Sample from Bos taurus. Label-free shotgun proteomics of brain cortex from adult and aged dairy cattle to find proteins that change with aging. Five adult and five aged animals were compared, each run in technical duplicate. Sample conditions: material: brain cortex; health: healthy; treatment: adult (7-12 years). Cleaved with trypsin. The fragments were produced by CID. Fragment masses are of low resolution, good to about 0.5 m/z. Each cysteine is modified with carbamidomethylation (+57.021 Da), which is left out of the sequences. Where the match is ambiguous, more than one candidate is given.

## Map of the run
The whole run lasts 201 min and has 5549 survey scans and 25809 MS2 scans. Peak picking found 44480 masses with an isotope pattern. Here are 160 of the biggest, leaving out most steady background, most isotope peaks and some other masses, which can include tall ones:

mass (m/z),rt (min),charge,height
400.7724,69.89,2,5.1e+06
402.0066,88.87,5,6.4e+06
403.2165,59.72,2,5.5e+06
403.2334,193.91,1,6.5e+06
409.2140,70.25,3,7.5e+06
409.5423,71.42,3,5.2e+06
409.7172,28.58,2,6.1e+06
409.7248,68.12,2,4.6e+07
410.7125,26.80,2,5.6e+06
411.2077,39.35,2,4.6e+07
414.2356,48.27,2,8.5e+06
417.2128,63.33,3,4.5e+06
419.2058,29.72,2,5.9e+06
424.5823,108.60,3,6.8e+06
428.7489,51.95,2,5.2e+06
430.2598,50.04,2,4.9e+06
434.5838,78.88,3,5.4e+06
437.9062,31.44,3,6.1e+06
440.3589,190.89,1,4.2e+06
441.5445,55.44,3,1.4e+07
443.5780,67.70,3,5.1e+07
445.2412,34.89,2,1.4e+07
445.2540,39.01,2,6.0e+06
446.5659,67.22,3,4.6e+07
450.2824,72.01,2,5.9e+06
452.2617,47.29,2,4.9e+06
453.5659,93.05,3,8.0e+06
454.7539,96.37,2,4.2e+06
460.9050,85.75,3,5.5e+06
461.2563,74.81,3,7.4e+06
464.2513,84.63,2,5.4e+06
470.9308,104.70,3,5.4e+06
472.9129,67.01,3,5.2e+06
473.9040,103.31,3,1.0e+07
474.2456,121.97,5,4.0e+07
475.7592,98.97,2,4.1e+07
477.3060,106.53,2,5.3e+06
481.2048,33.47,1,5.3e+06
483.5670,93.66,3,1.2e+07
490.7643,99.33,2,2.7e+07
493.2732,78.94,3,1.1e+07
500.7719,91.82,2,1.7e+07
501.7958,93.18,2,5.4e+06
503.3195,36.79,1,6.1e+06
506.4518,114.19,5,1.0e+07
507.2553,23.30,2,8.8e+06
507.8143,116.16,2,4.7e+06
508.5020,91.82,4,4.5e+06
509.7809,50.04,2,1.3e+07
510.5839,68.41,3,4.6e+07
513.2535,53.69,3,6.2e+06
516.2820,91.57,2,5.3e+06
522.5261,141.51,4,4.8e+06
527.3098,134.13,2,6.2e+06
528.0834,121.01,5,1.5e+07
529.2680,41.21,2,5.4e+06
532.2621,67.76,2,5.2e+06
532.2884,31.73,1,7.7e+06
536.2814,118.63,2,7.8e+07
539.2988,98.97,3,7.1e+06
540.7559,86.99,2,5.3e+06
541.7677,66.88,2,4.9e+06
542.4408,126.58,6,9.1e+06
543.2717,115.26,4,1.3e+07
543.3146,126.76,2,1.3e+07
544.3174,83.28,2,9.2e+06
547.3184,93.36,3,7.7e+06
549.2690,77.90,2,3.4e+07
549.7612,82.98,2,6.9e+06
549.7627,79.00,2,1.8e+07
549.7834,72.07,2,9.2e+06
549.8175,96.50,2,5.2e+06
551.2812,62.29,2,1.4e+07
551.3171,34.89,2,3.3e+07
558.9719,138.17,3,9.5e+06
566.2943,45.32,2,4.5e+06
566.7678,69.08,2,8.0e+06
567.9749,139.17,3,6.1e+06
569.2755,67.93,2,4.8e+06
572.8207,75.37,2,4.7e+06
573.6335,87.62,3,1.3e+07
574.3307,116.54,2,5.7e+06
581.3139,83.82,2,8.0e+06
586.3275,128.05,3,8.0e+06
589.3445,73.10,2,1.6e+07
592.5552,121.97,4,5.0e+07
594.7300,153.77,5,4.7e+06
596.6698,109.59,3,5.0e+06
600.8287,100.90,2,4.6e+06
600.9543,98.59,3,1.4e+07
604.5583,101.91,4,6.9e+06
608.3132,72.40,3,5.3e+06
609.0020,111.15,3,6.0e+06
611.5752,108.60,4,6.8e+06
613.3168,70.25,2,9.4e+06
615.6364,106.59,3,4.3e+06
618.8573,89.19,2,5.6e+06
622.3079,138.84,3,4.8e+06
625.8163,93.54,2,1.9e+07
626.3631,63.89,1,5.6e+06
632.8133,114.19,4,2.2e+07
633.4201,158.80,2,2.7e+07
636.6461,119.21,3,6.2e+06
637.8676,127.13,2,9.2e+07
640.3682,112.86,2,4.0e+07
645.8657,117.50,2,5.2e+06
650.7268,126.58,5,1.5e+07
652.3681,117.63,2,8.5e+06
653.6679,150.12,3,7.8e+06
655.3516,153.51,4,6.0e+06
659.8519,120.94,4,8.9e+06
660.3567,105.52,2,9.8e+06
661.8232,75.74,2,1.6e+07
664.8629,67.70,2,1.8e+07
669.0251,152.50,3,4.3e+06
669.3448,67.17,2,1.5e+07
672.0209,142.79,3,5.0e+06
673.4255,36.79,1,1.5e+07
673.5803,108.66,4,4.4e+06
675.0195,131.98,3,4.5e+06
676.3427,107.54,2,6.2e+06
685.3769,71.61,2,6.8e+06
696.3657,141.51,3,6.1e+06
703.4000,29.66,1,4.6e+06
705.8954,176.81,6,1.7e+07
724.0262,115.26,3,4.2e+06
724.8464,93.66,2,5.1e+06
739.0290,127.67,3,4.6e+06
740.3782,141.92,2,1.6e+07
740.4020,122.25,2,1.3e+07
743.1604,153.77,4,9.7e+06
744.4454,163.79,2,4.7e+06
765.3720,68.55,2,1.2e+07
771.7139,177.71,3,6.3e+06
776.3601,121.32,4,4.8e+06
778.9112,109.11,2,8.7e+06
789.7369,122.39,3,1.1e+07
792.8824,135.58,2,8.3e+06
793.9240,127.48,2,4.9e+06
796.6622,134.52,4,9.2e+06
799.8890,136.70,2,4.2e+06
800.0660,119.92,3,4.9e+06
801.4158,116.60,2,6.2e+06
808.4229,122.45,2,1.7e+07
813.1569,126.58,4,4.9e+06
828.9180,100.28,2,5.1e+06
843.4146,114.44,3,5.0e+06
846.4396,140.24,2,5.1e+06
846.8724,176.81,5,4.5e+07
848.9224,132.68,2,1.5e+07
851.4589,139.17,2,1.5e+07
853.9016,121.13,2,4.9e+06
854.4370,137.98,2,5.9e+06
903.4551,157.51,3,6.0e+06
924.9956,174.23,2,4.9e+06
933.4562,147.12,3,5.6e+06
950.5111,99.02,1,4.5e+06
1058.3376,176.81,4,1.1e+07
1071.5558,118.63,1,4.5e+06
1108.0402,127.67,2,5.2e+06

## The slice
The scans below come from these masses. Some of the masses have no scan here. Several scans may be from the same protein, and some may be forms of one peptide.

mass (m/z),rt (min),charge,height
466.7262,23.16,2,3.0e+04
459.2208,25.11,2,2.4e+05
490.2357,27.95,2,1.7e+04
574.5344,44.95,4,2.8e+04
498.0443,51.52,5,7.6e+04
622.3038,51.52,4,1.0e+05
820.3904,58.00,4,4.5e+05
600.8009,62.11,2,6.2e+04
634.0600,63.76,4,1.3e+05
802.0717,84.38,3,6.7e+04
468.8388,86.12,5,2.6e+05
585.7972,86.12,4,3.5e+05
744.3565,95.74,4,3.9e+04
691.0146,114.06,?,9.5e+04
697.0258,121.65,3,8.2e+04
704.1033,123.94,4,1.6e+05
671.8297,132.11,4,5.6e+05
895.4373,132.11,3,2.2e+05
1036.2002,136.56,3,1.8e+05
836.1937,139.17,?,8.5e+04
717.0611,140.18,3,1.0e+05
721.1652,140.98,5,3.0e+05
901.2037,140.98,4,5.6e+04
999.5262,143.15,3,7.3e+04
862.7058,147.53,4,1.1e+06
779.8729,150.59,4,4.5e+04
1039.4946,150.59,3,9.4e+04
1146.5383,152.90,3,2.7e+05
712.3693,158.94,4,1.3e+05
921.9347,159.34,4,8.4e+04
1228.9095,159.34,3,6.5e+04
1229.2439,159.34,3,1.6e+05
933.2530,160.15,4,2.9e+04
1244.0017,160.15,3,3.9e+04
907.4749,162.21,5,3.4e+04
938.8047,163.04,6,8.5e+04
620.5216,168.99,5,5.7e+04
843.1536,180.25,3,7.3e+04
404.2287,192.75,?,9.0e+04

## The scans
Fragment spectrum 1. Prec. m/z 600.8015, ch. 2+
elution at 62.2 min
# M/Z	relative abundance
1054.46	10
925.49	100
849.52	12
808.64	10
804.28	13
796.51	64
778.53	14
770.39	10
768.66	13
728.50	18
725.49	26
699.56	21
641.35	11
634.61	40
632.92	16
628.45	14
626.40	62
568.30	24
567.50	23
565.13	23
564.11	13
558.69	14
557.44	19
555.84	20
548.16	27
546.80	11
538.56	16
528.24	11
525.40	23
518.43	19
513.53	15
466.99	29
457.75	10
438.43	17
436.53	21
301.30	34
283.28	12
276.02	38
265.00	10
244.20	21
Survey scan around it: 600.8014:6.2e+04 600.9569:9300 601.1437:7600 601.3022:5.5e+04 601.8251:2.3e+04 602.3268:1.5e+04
Labelled peaks: 438.43 (y3), 525.40 (y4), 626.40 (y5), 725.49 (y6), 796.51 (y7), 925.49 (y8), 276.02 (b2), 1054.46 (b9), 778.53 (y7-H2O), 557.44 (b5-H2O)
Sequences that fit:
1. FQEAVTSYQK, probability 0.99

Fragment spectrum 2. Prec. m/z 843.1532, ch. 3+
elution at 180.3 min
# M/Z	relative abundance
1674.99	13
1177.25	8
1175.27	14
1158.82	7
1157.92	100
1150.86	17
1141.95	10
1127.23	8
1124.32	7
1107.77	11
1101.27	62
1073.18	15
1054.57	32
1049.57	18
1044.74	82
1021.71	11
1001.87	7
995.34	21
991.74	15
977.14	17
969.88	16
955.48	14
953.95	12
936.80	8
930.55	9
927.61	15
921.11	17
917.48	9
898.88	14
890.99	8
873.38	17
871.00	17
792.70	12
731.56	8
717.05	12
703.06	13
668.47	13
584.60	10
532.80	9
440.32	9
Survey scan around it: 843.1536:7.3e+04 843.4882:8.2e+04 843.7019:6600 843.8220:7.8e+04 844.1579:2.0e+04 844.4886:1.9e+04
Labelled peaks: 873.38 (y16(2+)), 930.55 (y17(2+)), 995.34 (y18(2+)), 1044.74 (y19(2+)), 1101.27 (y20(2+)), 1157.92 (y21(2+)), 440.32 (b4), 668.47 (b6), 936.80 (b17(2+)), 1049.57 (b19(2+)), 1141.95 (b21(2+)), 927.61 (b17-H2O(2+))
Sequences that fit:
1. NVLIVEDIIDTGKTMQTLLALVK, probability 0.90

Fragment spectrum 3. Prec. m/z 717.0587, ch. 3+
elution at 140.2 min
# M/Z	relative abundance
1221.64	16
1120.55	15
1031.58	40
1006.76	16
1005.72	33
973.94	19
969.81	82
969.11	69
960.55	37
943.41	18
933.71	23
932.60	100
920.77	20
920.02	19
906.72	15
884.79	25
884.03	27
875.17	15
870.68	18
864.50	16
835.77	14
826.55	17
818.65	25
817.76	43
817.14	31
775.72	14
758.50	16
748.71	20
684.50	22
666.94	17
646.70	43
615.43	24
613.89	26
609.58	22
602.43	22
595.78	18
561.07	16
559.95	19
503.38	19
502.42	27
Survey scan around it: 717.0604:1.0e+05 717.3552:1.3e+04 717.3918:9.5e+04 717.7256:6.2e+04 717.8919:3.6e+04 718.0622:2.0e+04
Labelled peaks: 502.42 (y4), 615.43 (y5), 932.60 (y8), 1031.58 (y9), 826.55 (y14(2+)), 884.03 (y15(2+)), 969.11 (y17(2+)), 646.70 (y17(3+)), 748.71 (b7), 1005.72 (b9), 559.95 (b10(2+)), 609.58 (b11(2+)), 666.94 (b12(2+)), 684.50 (y6-H2O or y18(3+)), 817.76 (y7 or y14-H2O(2+)), 933.71 (y8 isotope), 1006.76 (b9 isotope)
Sequences that fit:
1. VIGIDHIKELVDDSINNVR, probability 0.99

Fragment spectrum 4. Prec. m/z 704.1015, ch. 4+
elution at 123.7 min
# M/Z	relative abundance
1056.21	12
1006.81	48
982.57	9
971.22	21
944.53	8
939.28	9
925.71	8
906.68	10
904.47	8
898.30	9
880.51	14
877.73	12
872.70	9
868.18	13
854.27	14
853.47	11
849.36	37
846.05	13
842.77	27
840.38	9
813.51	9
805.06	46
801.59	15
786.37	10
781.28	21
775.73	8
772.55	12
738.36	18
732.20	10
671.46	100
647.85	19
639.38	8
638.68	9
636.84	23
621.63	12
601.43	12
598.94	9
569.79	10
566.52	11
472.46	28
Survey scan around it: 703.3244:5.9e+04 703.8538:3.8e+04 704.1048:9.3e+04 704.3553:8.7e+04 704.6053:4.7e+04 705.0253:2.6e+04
Labelled peaks: 472.46 (y4), 601.43 (y5), 801.59 (y7), 872.70 (y8), 849.36 (b14(2+)), 898.30 (b15(2+)), 1006.81 (b17(2+)), 805.06 (b21(3+))
Sequences that fit:
1. KGYFEDRRPSAN[Deamidated]CDPFAVTEALIR, probability 0.20
2. KGYFEDRRPSANCDPFAVTEALIR with an M+1 precursor, probability 0.05
3. KGYFEDRR[Deamidated]PSANCDPFAVTEALIR, probability 0.05
4. KGYFEDR[Deamidated]RPSANCDPFAVTEALIR, probability 0.05
5. other, probability 0.65

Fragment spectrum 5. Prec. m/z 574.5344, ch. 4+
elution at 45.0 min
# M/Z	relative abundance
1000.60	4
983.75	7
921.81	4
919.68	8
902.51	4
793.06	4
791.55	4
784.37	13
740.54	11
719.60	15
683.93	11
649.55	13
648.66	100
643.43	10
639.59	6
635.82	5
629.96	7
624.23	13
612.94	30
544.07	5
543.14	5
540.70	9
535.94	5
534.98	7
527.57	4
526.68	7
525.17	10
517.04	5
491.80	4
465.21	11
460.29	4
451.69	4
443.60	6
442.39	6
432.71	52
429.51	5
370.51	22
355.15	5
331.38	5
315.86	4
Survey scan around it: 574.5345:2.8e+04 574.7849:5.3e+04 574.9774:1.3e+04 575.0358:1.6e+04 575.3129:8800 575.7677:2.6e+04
Labelled peaks: 648.66 (y13(2+)), 432.71 (y13(3+)), 683.93 (y14(2+)), 719.60 (y15(2+)), 784.37 (y16(2+)), 612.94 (y19(3+)), 460.29 (b5), 465.21 (b10(2+)), 1000.60 (b11), 355.15 (b4-H2O), 543.14 (b6-H2O)
Sequences that fit:
1. EGEGSTPAEAAPGAGPKPEEKTGK, probability 0.90

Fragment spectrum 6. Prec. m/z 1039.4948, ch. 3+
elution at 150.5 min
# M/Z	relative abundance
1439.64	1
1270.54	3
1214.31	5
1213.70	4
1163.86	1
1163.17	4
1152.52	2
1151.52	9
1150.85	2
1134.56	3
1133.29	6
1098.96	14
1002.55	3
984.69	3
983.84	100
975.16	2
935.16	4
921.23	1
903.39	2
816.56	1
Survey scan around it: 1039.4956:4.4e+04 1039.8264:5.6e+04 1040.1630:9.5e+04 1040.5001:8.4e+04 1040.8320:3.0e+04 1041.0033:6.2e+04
Labelled peaks: 935.16 (y16(2+)), 1098.96 (y19(2+)), 1163.17 (y20(2+)), 1213.70 (y21(2+)), 1270.54 (y22(2+)), 1151.52 (b10), 903.39 (b8-H2O), 983.84 (b18(2+) or y17(2+)), 1152.52 (b10 isotope)
Sequences that fit:
1. VMSEMLTEMVPGQEDSSDLELLQELHR, probability 0.90

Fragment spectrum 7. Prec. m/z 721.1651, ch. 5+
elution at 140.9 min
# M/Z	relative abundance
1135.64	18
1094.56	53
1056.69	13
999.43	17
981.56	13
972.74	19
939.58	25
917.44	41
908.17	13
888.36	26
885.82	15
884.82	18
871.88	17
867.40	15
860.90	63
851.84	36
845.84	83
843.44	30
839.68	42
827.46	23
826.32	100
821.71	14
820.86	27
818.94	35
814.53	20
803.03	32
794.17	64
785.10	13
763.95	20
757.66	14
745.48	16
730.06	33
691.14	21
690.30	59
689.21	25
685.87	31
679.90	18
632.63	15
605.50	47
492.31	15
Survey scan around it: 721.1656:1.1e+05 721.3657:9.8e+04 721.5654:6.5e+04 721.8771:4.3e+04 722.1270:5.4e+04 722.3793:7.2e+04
Labelled peaks: 492.31 (y4), 605.50 (y5), 972.74 (y8), 1135.64 (y9), 632.63 (y10(2+)), 689.21 (y11(2+)), 803.03 (y13(2+)), 917.44 (y15(2+)), 1094.56 (y18(2+)), 730.06 (y18(3+)), 845.84 (y21(3+)), 888.36 (y22(3+)), 826.32 (b8), 939.58 (b9), 820.86 (b15(2+)), 884.82 (b16(2+)), 999.43 (b18(2+)), 1056.69 (b19(2+)), 908.17 (y15-H2O(2+)), 827.46 (b8 isotope)
Sequences that fit:
1. ACVVHGSDLKDMTPEQLDDILKYHTEIVFAR with an M+1 precursor, probability 0.60
2. ACVVHGSDLKDMTPEQ[Deamidated]LDDILKYHTEIVFAR, probability 0.15
3. other, probability 0.25

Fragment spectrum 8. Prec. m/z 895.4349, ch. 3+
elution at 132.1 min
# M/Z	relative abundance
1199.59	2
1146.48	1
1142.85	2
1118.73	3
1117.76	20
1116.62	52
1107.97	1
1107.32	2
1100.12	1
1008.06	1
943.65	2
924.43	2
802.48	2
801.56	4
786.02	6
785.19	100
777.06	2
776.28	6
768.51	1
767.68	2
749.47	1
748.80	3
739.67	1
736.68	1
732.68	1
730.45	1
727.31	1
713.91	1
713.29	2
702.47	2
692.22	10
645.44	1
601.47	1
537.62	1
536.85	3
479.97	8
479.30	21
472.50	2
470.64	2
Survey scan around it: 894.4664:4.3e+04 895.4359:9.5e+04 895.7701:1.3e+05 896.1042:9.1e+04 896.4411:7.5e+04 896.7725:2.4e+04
Labelled peaks: 801.56 (y7), 1116.62 (y10), 785.19 (b13(2+)), 1142.85 (b20(2+)), 479.30 (b4-H2O), 802.48 (y7 isotope), 1117.76 (y10 isotope)
Sequences that fit:
1. GYFEDRRPSANCDPFAVTEALIR, probability 0.90

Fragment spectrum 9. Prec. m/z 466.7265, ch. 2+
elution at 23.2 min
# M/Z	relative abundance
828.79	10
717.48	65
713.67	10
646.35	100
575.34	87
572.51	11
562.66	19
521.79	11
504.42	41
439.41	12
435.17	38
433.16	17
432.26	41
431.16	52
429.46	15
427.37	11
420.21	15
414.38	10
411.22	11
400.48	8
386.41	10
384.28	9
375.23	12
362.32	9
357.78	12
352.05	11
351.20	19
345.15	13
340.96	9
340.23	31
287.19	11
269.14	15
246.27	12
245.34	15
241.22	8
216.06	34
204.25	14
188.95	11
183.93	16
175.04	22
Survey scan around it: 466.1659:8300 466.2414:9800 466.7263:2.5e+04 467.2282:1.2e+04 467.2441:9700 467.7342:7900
Labelled peaks: 175.04 (y1), 375.23 (y3), 504.42 (y4), 575.34 (y5), 646.35 (y6), 717.48 (y7), 216.06 (b2), 287.19 (b3), 269.14 (b3-H2O), 340.23 (b4-H2O), 411.22 (b5-H2O)
Sequences that fit:
1. NTAAAEEAR, probability 0.99

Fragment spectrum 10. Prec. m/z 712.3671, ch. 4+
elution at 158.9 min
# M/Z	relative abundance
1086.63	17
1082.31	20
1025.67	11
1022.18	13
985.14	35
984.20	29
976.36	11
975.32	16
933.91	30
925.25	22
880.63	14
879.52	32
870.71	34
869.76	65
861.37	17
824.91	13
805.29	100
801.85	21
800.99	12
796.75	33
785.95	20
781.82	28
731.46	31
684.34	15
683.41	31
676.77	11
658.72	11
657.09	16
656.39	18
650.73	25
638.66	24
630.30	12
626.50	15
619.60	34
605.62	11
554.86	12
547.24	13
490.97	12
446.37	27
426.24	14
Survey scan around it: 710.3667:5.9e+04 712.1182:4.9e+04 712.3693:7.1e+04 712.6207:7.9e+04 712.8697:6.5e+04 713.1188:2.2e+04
Labelled peaks: 446.37 (y4), 547.24 (y5), 805.29 (y13(2+)), 869.76 (y14(2+)), 933.91 (y15(2+)), 626.50 (b5), 683.41 (b6), 879.52 (b8), 490.97 (b9(2+)), 554.86 (b10(2+)), 619.60 (b11(2+)), 785.95 (b13(2+)), 1022.18 (b17(2+)), 684.34 (b6 isotope), 880.63 (b8 isotope)
Sequences that fit:
1. VREQLGPVTQEFWDN[Deamidated]LEKETASLR, probability 0.55
2. VREQLGPVTQEFWDNLEKETASLR with an M+1 precursor, probability 0.30
3. other, probability 0.15

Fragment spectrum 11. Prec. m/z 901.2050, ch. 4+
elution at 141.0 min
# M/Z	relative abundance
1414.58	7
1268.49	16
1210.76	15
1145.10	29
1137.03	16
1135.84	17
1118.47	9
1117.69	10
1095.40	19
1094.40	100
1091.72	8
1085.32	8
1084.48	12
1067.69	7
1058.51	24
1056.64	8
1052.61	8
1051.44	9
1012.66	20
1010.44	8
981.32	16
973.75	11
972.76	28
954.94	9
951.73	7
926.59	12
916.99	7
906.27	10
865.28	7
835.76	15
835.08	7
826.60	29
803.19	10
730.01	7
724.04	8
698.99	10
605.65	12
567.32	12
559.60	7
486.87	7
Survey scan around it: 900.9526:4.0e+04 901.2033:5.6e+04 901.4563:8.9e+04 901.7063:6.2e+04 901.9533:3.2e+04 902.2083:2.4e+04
Labelled peaks: 605.65 (y5), 835.76 (y7), 972.76 (y8), 486.87 (y8(2+)), 1135.84 (y9), 803.19 (y13(2+)), 981.32 (y16(2+)), 1094.40 (y18(2+)), 730.01 (y18(3+)), 1145.10 (y19(2+)), 1012.66 (y26(3+)), 826.60 (b8), 1067.69 (b10), 1056.64 (b19(2+)), 973.75 (y8 isotope)
Sequences that fit:
1. ACVVHGSDLKDMTPEQLDDILKYHTEIVFAR with an M+1 precursor, probability 0.70
2. ACVVHGSDLKDMTPEQ[Deamidated]LDDILKYHTEIVFAR, probability 0.20

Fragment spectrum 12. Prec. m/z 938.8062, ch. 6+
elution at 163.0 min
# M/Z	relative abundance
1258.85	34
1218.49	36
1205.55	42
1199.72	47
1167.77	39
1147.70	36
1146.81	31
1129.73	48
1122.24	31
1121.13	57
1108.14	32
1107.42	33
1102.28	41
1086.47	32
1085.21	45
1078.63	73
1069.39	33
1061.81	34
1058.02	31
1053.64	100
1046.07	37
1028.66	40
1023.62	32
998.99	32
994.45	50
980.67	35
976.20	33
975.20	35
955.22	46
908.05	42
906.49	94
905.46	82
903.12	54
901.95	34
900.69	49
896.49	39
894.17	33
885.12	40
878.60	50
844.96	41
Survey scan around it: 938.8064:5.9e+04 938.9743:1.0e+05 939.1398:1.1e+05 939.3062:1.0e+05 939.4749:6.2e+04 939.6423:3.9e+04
Labelled peaks: no ion series assigned
Sequences that fit: no reliable match

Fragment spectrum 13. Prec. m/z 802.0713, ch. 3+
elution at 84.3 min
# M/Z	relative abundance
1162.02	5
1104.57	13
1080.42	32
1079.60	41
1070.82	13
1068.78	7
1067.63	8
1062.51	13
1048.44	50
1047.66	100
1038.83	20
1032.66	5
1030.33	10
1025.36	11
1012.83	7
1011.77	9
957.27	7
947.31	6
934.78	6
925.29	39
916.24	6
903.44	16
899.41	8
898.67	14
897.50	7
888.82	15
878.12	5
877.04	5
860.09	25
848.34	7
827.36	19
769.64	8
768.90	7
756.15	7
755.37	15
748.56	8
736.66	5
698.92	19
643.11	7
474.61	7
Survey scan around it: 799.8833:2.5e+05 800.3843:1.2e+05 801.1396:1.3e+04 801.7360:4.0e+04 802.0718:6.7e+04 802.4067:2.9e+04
Labelled peaks: 947.31 (y8), 1062.51 (y9), 877.04 (y15(2+)), 934.78 (y16(2+)), 1047.66 (y18(2+)), 698.92 (y18(3+)), 768.90 (y20(3+)), 1079.60 (b19(2+)), 755.37 (b14-H2O(2+)), 1038.83 (y18-H2O(2+) or y18-NH3(2+))
Sequences that fit:
1. VPIPEDKYTAQVDAEEKEDVK with an M+1 precursor, probability 0.85
2. other, probability 0.15

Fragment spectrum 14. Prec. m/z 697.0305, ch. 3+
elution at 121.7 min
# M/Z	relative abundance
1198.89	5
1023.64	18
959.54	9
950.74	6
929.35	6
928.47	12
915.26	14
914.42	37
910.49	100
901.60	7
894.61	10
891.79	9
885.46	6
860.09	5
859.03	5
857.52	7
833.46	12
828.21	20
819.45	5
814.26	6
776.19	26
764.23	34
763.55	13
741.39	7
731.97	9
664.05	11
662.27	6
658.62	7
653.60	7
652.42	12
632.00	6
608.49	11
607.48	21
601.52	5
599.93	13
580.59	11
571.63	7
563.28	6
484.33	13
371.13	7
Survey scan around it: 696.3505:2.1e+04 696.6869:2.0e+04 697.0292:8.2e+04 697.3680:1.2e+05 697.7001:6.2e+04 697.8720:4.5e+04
Labelled peaks: 764.23 (y13(2+)), 828.21 (y14(2+)), 901.60 (y15(2+)), 658.62 (b6-H2O), 599.93 (y10(2+) or b11(2+)), 664.05 (y11(2+) or b12(2+)), 763.55 (y6 or b7), 891.79 (b8 or y7)
Sequences that fit:
1. SSIFQISKPPLQTGDWER, probability 0.90

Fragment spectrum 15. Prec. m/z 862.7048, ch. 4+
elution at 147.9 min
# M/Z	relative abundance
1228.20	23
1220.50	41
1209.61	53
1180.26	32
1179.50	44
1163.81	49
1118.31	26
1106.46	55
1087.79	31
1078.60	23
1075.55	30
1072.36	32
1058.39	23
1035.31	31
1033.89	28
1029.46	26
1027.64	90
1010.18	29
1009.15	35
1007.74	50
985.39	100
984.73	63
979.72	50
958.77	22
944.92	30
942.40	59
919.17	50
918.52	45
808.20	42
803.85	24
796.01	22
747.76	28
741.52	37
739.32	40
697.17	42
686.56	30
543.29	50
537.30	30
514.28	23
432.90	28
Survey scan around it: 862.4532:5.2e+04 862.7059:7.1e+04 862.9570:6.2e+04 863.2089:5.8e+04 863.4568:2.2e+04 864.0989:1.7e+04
Labelled peaks: 514.28 (y5), 697.17 (y13(2+)), 796.01 (y15(2+)), 979.72 (y20(2+)), 1029.46 (y21(2+)), 686.56 (y21(3+)), 918.52 (y27(3+)), 985.39 (y29(3+)), 1009.15 (y30(3+)), 1078.60 (y10-H2O)
Sequences that fit:
1. MGYAAEAPYDAIHVGAAAPVVPQALIDQLKPGGR with an M+1 precursor, probability 0.75
2. other, probability 0.25

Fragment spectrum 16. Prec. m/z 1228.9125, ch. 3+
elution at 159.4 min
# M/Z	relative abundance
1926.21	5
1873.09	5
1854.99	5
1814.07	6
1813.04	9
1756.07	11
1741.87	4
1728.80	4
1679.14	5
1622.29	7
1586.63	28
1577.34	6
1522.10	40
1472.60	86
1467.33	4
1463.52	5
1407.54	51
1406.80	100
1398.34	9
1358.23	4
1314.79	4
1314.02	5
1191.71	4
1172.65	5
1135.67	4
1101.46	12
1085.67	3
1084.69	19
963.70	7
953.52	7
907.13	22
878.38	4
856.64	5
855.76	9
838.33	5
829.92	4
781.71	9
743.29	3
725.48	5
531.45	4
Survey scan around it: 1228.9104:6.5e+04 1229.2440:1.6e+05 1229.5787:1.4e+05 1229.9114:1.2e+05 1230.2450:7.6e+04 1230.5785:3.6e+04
Labelled peaks: 531.45 (y4), 781.71 (y6), 1084.69 (y9), 1813.04 (y16), 907.13 (y16(2+)), 1926.21 (y17), 963.70 (y17(2+)), 1101.46 (y19(2+)), 1406.80 (y24(2+)), 1472.60 (y25(2+)), 1522.10 (y26(2+)), 1586.63 (y27(2+)), 1679.14 (y29(2+)), 1172.65 (y31(3+)), 1873.09 (b17), 1314.02 (y22-H2O(2+)), 1463.52 (y25-H2O(2+)), 725.48 (b8-NH3), 855.76 (b9-H2O), 1854.99 (b17-H2O), 1756.07 (y15 or b32(2+)), 1085.67 (y9 isotope), 1814.07 (y16 isotope)
Sequences that fit:
1. IGGTNAEVMPAQWEFQIGPCEGIDMGDHLWVAR, probability 0.99

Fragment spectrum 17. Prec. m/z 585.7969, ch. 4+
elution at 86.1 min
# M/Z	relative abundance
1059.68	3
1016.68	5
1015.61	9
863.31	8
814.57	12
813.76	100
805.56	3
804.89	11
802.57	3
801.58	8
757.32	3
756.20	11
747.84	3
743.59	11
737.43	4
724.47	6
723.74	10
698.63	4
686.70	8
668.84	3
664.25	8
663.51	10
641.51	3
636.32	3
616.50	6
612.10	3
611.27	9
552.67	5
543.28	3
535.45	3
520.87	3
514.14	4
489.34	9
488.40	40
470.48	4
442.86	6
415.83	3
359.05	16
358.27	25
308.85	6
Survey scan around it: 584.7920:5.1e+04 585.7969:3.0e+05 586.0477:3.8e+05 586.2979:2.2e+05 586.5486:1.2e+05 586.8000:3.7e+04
Labelled peaks: 488.40 (y4), 616.50 (y5), 308.85 (y5(2+)), 358.27 (y6(2+)), 415.83 (y7(2+)), 1059.68 (y9), 663.51 (y11(2+)), 801.58 (b7), 1015.61 (b9), 641.51 (b11(2+)), 756.20 (b13(2+)), 813.76 (b14(2+)), 863.31 (b15(2+)), 470.48 (y4-H2O), 489.34 (y4 isotope), 802.57 (b7 isotope), 1016.68 (b9 isotope)
Sequences that fit:
1. LGLMRDDTIHENDDVKEAIR, probability 0.99

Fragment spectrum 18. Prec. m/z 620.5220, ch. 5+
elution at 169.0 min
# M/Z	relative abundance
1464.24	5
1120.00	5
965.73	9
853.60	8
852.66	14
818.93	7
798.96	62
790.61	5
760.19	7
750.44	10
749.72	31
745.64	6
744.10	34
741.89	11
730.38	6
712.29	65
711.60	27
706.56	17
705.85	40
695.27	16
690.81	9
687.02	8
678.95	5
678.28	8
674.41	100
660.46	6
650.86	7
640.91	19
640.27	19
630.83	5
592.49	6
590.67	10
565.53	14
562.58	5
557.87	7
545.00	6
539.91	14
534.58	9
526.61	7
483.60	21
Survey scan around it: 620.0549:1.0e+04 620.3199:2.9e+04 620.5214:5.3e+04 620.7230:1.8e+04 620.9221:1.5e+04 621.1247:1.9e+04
Labelled peaks: 640.27 (y11(2+)), 674.41 (y18(3+)), 749.72 (y20(3+)), 592.49 (b5), 852.66 (b7), 965.73 (b8), 483.60 (b8(2+)), 539.91 (b9(2+)), 590.67 (b10(2+)), 690.81 (b12(2+)), 745.64 (b13-H2O(2+)), 853.60 (b7 isotope)
Sequences that fit:
1. HIPDEIFLLTAEQIAQEVSEHHLSQGR with an M+1 precursor, probability 0.70
2. HIPDEIFLLTAEQIAQEVSEHHLSQ[Deamidated]GR, probability 0.05
3. other, probability 0.25

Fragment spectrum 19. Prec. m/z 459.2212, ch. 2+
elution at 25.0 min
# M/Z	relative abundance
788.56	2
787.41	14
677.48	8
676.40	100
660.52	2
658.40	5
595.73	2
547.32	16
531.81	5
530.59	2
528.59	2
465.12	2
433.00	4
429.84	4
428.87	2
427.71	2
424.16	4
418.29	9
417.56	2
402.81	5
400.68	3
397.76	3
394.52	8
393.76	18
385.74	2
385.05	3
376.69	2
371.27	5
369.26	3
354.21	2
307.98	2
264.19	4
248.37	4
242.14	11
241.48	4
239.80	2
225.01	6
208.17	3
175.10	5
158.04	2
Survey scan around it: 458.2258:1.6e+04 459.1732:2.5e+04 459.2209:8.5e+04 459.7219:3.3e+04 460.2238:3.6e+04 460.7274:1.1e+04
Labelled peaks: 175.10 (y1), 418.29 (y3), 547.32 (y4), 676.40 (y5), 402.81 (y6(2+)), 242.14 (b2), 371.27 (b3), 658.40 (y5-H2O), 787.41 (y6-NH3), 393.76 (y6-H2O(2+)), 354.21 (b3-NH3), 677.48 (y5 isotope), 788.56 (y6-NH3 isotope)
Sequences that fit:
1. LQEENER, probability 0.85
2. other, probability 0.15

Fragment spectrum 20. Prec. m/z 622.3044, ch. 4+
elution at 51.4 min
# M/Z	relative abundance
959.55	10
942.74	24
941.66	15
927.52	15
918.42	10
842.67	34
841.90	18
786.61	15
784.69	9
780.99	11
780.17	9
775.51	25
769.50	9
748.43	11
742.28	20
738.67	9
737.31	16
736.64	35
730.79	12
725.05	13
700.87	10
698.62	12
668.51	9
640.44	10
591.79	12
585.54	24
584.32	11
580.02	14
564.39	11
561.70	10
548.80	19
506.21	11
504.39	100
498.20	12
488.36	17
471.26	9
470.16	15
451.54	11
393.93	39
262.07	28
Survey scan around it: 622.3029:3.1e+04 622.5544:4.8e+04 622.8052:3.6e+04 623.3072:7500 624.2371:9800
Labelled peaks: 262.07 (y2), 488.36 (y4), 786.61 (y7), 393.93 (y7(2+)), 451.54 (y8(2+)), 580.02 (y10(2+)), 700.87 (y12(2+)), 959.55 (b8), 769.50 (y7-NH3), 784.69 (b13-H2O(2+))
Sequences that fit:
1. EVEKNDEDQKIEQDGIKPEDK, probability 0.90

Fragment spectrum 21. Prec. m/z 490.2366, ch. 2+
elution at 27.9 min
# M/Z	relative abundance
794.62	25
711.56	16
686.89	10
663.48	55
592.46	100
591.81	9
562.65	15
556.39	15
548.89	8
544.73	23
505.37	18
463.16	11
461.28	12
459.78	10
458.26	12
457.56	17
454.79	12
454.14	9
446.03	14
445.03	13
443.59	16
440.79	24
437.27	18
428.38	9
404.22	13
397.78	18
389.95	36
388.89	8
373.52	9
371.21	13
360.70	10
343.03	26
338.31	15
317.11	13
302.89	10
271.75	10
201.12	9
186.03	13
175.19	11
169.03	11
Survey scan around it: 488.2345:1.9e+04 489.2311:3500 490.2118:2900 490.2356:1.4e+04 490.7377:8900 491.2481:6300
Labelled peaks: 175.19 (y1), 404.22 (y3), 505.37 (y4), 592.46 (y5), 663.48 (y6), 794.62 (y7), 397.78 (y7(2+)), 454.79 (y8(2+)), 186.03 (b2), 317.11 (b3), 169.03 (b2-NH3), 371.21 (b4-NH3), 458.26 (b5-NH3)
Sequences that fit:
1. ANMASTTQR, probability 0.99

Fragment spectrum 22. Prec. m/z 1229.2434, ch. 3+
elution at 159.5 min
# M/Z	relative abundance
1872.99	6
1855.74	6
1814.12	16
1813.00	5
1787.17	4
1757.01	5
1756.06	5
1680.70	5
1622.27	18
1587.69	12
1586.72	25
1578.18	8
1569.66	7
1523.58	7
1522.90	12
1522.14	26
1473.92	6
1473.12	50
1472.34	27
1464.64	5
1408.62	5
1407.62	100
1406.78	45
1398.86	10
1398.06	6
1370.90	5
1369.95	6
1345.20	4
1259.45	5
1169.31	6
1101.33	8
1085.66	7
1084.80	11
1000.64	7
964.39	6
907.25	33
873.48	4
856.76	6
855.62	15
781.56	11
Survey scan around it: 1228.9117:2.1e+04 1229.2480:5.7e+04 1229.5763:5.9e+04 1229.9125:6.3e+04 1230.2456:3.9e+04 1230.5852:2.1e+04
Labelled peaks: 781.56 (y6), 1084.80 (y9), 1369.95 (y12), 1756.06 (y15), 1813.00 (y16), 907.25 (y16(2+)), 1259.45 (y21(2+)), 1407.62 (y24(2+)), 1473.12 (y25(2+)), 1586.72 (y27(2+)), 1622.27 (y28(2+)), 1787.17 (y32(2+)), 873.48 (b9), 1522.14 (b28(2+)), 855.62 (b9-H2O), 856.76 (b9-H2O isotope), 1370.90 (y12 isotope), 1757.01 (y15 isotope)
Sequences that fit:
1. IGGTNAEVMPAQWEFQ[Deamidated]IGPCEGIDMGDHLWVAR, probability 0.20
2. IGGTNAEVMPAQWEFQIGPCEGIDMGDHLWVAR with an M+1 precursor, probability 0.10
3. other, probability 0.70

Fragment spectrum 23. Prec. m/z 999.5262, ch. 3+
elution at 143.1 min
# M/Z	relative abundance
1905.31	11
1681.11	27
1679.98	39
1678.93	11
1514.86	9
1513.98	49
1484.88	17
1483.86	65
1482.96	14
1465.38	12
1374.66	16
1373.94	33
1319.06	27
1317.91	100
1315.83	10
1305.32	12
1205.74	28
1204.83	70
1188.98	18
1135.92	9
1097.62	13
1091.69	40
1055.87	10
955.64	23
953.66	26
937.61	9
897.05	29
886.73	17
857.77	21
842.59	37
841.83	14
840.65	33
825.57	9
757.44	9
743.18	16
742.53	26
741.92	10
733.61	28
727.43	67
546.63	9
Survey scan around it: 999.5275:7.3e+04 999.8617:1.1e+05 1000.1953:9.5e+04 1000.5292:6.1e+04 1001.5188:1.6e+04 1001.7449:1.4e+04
Labelled peaks: 727.43 (y8), 842.59 (y9), 955.64 (y10), 1315.83 (y13), 1483.86 (y15), 742.53 (y15(2+)), 1679.98 (y17), 840.65 (y17(2+)), 897.05 (y18(2+)), 953.66 (y19(2+)), 1188.98 (y24(2+)), 1373.94 (y28(2+)), 1091.69 (b11), 546.63 (b11(2+)), 1204.83 (b12), 1317.91 (b13), 1513.98 (b15), 757.44 (b15(2+)), 1135.92 (b22(2+)), 825.57 (y9-NH3), 937.61 (y10-H2O), 733.61 (y15-H2O(2+)), 1205.74 (b12 isotope), 1319.06 (b13 isotope), 1484.88 (y15 isotope), 1514.86 (b15 isotope), 1681.11 (y17 isotope)
Sequences that fit:
1. HIADLAGNAEVILPVPAFNVIN[Deamidated]GGSHAGNK, probability 0.90

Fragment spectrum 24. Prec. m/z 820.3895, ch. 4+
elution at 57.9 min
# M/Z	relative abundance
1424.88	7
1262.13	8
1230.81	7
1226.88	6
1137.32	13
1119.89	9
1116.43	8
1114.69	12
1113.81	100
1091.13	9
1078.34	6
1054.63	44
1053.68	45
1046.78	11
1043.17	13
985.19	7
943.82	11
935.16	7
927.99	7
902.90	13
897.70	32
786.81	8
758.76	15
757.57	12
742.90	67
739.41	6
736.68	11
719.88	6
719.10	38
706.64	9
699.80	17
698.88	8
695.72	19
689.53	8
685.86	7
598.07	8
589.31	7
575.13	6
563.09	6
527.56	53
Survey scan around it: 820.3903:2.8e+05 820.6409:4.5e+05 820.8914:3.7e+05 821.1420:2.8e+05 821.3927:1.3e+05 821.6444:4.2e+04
Labelled peaks: 589.31 (y5), 757.57 (y7), 1053.68 (y10), 527.56 (y10(2+)), 563.09 (y11(2+)), 695.72 (b21(3+)), 1078.34 (b22(2+)), 719.10 (b22(3+)), 1113.81 (b23(2+)), 742.90 (b23(3+)), 897.70 (b28(3+)), 739.41 (y7-H2O), 1230.81 (y25-H2O(2+))
Sequences that fit:
1. AGETPSEEKKGEGAPDAATEQAAPQAPAPSEEK, probability 0.60
2. other, probability 0.40

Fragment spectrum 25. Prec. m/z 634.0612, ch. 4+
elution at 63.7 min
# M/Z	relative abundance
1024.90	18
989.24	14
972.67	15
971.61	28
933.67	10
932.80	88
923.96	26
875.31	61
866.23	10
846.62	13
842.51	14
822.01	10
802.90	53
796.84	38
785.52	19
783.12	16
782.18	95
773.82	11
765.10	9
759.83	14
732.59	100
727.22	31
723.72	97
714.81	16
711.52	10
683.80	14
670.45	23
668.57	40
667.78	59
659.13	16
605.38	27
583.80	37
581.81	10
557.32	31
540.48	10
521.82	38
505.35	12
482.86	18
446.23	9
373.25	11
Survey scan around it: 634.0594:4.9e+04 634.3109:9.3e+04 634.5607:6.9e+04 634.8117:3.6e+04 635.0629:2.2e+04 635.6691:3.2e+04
Labelled peaks: no ion series assigned
Sequences that fit: unassigned

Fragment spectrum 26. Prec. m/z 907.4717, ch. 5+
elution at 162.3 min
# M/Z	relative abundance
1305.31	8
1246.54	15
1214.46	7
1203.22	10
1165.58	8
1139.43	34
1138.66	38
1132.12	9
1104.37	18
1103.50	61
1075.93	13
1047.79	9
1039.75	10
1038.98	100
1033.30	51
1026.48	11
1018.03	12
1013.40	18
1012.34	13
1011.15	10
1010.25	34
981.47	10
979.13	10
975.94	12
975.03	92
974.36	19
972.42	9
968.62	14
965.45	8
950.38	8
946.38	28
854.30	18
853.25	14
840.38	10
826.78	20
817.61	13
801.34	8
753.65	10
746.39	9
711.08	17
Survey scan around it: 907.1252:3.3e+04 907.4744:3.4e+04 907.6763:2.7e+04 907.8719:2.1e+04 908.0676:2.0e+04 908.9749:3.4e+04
Labelled peaks: 746.39 (y7), 817.61 (y8), 1026.48 (b17(2+)), 974.36 (y10-NH3)
Sequences that fit:
1. VGCIQIVYVHKFFM[Oxidation]SLLNFLNNFQTAKEALSSATAQAAER, probability 0.60
2. other, probability 0.40

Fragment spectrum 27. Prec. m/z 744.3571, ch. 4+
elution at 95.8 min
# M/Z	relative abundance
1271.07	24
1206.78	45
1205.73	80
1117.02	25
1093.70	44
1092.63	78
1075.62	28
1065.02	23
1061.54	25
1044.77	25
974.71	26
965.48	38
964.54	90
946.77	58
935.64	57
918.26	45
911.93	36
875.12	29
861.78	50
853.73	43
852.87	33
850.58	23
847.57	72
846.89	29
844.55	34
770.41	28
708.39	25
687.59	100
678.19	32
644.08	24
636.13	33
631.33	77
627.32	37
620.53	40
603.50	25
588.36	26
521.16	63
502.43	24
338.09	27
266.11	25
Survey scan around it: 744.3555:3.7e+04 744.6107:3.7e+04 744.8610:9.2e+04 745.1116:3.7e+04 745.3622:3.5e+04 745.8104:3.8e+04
Labelled peaks: 502.43 (y4), 631.33 (y5), 1044.77 (y9), 636.13 (y11(2+)), 861.78 (y15(2+)), 1065.02 (y18(2+)), 338.09 (b3), 627.32 (b10(2+)), 852.87 (b14(2+))
Sequences that fit:
1. SHLNHEKEMFAQDHPEVNSLEEVVR, probability 0.90

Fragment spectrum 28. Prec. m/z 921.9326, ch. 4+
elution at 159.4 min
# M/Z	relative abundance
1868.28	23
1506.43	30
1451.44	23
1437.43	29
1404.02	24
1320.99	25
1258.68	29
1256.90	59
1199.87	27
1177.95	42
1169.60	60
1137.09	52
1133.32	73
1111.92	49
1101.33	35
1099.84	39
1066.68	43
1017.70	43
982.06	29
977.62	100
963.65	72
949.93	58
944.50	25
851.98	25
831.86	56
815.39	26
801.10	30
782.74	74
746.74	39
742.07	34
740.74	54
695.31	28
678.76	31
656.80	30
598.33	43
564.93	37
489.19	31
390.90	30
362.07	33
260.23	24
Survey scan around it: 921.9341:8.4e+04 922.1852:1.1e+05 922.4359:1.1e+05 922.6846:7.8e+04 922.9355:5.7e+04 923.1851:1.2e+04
Labelled peaks: 656.80 (y11(2+)), 963.65 (y17(2+)), 1101.33 (y19(2+)), 1258.68 (y21(2+)), 982.06 (y25(3+)), 1169.60 (b12), 1177.95 (b22-H2O(2+))
Sequences that fit:
1. IGGTNAEVMPAQWEFQIGPCEGIDMGDHLWVAR, probability 0.90

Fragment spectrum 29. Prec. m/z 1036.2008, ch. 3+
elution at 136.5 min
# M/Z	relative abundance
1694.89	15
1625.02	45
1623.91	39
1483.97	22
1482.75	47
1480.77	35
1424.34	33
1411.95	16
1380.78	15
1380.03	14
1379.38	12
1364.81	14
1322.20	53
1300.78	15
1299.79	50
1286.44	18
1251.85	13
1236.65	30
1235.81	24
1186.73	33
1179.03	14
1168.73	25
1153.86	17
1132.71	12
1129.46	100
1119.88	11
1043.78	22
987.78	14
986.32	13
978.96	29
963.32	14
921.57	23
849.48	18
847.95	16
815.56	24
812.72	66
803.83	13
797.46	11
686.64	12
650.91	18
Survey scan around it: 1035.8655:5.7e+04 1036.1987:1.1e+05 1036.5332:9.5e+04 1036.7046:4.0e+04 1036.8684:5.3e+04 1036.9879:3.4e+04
Labelled peaks: 686.64 (y6), 815.56 (y7), 1186.73 (y10), 1299.79 (y11), 1625.02 (y14), 812.72 (y14(2+)), 978.96 (y18(2+)), 1043.78 (y19(2+)), 1129.46 (y21(2+)), 1179.03 (y22(2+)), 1322.20 (y25(2+)), 1380.03 (y26(2+)), 849.48 (b8), 1482.75 (b15), 1694.89 (b17), 847.95 (b17(2+)), 1424.34 (b27(2+)), 1480.77 (b28(2+)), 987.78 (b28(3+)), 797.46 (y7-H2O), 1168.73 (y10-H2O), 1300.78 (y11 isotope)
Sequences that fit:
1. YGKDATNVGDEGGFAPN[Deamidated]ILENKEALELLK, probability 0.45
2. YGKDATNVGDEGGFAPNILENKEALELLK with an M+1 precursor, probability 0.15
3. YGKDATNVGDEGGFAPNILEN[Deamidated]KEALELLK, probability 0.10
4. other, probability 0.30

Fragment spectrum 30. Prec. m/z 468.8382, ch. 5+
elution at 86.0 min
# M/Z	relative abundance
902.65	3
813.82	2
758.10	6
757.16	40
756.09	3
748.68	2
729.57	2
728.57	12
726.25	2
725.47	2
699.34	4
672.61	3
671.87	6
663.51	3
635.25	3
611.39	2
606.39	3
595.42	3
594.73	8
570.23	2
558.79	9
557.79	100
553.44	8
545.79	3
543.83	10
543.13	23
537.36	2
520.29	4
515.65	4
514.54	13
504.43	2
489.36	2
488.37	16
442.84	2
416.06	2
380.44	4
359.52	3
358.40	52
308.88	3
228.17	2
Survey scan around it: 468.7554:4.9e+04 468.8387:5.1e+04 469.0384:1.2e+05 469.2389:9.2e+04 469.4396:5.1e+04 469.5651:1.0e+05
Same neutral mass as scan 17, at another charge and at about the same time. The peaks in common include that scan's b13(2+), y4, y5(2+), y6(2+) and y11(2+).
Labelled peaks: 488.37 (y4), 308.88 (y5(2+)), 358.40 (y6(2+)), 594.73 (y10(2+)), 663.51 (y11(2+)), 756.09 (b13(2+)), 553.44 (b5-H2O), 489.36 (y4 isotope)
Sequences that fit:
1. LGLMRDDTIHENDDVKEAIR, probability 0.90

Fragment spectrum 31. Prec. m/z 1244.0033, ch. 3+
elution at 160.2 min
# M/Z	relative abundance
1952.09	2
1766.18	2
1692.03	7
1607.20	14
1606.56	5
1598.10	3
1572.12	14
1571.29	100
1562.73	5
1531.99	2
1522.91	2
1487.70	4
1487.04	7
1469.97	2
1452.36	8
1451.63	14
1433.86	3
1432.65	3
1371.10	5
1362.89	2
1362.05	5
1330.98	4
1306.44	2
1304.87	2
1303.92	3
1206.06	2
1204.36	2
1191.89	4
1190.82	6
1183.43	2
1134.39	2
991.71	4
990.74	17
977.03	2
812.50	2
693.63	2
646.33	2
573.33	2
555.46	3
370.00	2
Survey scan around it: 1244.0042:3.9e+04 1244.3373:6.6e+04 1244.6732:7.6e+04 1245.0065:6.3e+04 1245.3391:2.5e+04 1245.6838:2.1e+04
Labelled peaks: 990.74 (y10), 1190.82 (y12), 1303.92 (y13), 1531.99 (y15), 1451.63 (y28(2+)), 1487.04 (y29(2+)), 1571.29 (y31(2+)), 1606.56 (y32(2+)), 1371.10 (b27(2+)), 573.33 (b6-NH3), 1362.05 (b27-H2O(2+)), 991.71 (y10 isotope), 1191.89 (y12 isotope), 1304.87 (y13 isotope)
Sequences that fit:
1. NSFGLAPAAPLQVHAPLSPTQTVEISLPLSTAGSVMK, probability 0.90

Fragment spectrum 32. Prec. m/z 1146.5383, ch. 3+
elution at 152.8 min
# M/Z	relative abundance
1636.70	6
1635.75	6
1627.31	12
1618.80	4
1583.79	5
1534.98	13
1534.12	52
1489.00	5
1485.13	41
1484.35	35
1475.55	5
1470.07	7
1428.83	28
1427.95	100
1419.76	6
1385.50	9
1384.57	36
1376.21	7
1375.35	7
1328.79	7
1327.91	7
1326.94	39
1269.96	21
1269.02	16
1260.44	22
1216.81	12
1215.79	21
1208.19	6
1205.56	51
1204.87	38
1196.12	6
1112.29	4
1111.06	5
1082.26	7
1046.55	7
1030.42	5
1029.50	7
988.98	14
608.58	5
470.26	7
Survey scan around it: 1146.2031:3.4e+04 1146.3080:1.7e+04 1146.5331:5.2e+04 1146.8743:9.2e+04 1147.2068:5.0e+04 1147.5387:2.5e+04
Labelled peaks: 1215.79 (y10), 608.58 (y10(2+)), 1635.75 (y13), 988.98 (y16(2+)), 1204.87 (y20(2+)), 1269.96 (y21(2+)), 1326.94 (y22(2+)), 1384.57 (y23(2+)), 1427.95 (y24(2+)), 1485.13 (y25(2+)), 1534.12 (y26(2+)), 1583.79 (y27(2+)), 1627.31 (y28(2+)), 470.26 (b5), 1029.50 (b10), 1196.12 (y20-H2O(2+)), 1030.42 (b10 isotope), 1216.81 (y10 isotope), 1636.70 (y13 isotope)
Sequences that fit:
1. SPSVVISDDEPGYDLN[Deamidated]LFCIPNHYAEDLEK, probability 0.80
2. SPSVVISDDEPGYDLNLFCIPN[Deamidated]HYAEDLEK, probability 0.10

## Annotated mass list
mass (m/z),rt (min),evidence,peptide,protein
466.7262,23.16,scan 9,NTAAAEEAR,IPO5
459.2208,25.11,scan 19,LQEENER,PRKAR2B
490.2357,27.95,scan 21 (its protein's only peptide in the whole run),ANMASTTQR,CETN2 (rests on one peptide)
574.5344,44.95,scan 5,EGEGSTPAEAAPGAGPKPEEKTGK,GAP43
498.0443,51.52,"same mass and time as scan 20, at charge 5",EVEKNDEDQKIEQDGIKPEDK,GAP43 (or a close relative)
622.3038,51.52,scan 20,EVEKNDEDQKIEQDGIKPEDK,GAP43 (or a close relative)
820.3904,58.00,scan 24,AGETPSEEKKGEGAPDAATEQAAPQAPAPSEEK (uncertain),"GAP43, if the peptide is right"
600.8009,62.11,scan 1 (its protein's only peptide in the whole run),FQEAVTSYQK,SGTB (rests on one peptide)
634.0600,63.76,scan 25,unknown,-
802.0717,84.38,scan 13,VPIPEDKYTAQVDAEEKEDVK with an M+1 precursor,ATP5PD
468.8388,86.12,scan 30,LGLMRDDTIHENDDVKEAIR,UQCRB
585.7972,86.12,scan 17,LGLMRDDTIHENDDVKEAIR,UQCRB
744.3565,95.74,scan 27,SHLNHEKEMFAQDHPEVNSLEEVVR,ME3
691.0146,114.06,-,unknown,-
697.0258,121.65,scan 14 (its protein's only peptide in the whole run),SSIFQISKPPLQTGDWER,RGS7BP (rests on one peptide)
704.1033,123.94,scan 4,KGYFEDRRPSAN[Deamidated]CDPFAVTEALIR (only a guess),"GLUL, if the peptide is right"
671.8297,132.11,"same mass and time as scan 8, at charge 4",GYFEDRRPSANCDPFAVTEALIR,GLUL
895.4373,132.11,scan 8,GYFEDRRPSANCDPFAVTEALIR,GLUL
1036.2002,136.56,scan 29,YGKDATNVGDEGGFAPN[Deamidated]ILENKEALELLK (only a guess),"ENO1, if the peptide is right"
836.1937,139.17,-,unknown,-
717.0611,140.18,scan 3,VIGIDHIKELVDDSINNVR,PCMT1
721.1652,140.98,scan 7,ACVVHGSDLKDMTPEQLDDILKYHTEIVFAR with an M+1 precursor (uncertain),"ATP1A1, if the peptide is right"
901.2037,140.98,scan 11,ACVVHGSDLKDMTPEQLDDILKYHTEIVFAR with an M+1 precursor (uncertain),ATP1A1
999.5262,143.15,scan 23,HIADLAGNAEVILPVPAFNVIN[Deamidated]GGSHAGNK,ENO1
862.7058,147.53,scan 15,MGYAAEAPYDAIHVGAAAPVVPQALIDQLKPGGR with an M+1 precursor (uncertain),"PCMT1, if the peptide is right"
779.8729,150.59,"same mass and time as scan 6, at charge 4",VMSEMLTEMVPGQEDSSDLELLQELHR,TOM1L2
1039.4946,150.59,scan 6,VMSEMLTEMVPGQEDSSDLELLQELHR,TOM1L2
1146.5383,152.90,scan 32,SPSVVISDDEPGYDLN[Deamidated]LFCIPNHYAEDLEK (site uncertain),HPRT1
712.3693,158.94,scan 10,VREQLGPVTQEFWDN[Deamidated]LEKETASLR (uncertain),APOA1
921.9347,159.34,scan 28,IGGTNAEVMPAQWEFQIGPCEGIDMGDHLWVAR,GLUL
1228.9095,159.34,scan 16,IGGTNAEVMPAQWEFQIGPCEGIDMGDHLWVAR,GLUL
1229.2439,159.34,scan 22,IGGTNAEVMPAQWEFQ[Deamidated]IGPCEGIDMGDHLWVAR (only a guess),"GLUL, if the peptide is right"
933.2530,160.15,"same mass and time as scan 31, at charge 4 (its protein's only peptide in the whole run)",NSFGLAPAAPLQVHAPLSPTQTVEISLPLSTAGSVMK,AP1B1 (rests on one peptide)
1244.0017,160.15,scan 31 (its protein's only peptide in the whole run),NSFGLAPAAPLQVHAPLSPTQTVEISLPLSTAGSVMK,AP1B1 (rests on one peptide)
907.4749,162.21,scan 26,VGCIQIVYVHKFFM[Oxidation]SLLNFLNNFQTAKEALSSATAQAAER (uncertain),-
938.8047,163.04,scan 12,unknown,-
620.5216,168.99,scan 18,HIPDEIFLLTAEQIAQEVSEHHLSQGR with an M+1 precursor (uncertain),"ME3, if the peptide is right"
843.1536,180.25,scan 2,NVLIVEDIIDTGKTMQTLLALVK,HPRT1
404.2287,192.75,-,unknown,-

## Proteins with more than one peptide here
- Scans 2 and 32: 2 peptides of Hypoxanthine-guanine phosphoribosyltransferase (HPRT1, Q3SZ18). These scans cover residues 5-34 and 129-151 of its 218 residues.
- Scans 5 and 20: 2 peptides of Neuromodulin (GAP43, P06836). These scans cover residues 10-30 and 82-105 of its 242 residues. 1 of the peptides could also come from a close relative. Scan 24 may belong here too.
- Scans 8, 16 and 28: 2 peptides of Glutamine synthetase (GLUL, P15103). These scans cover residues 190-222 and 335-357 of its 373 residues. Scans 4 and 22 may belong here too.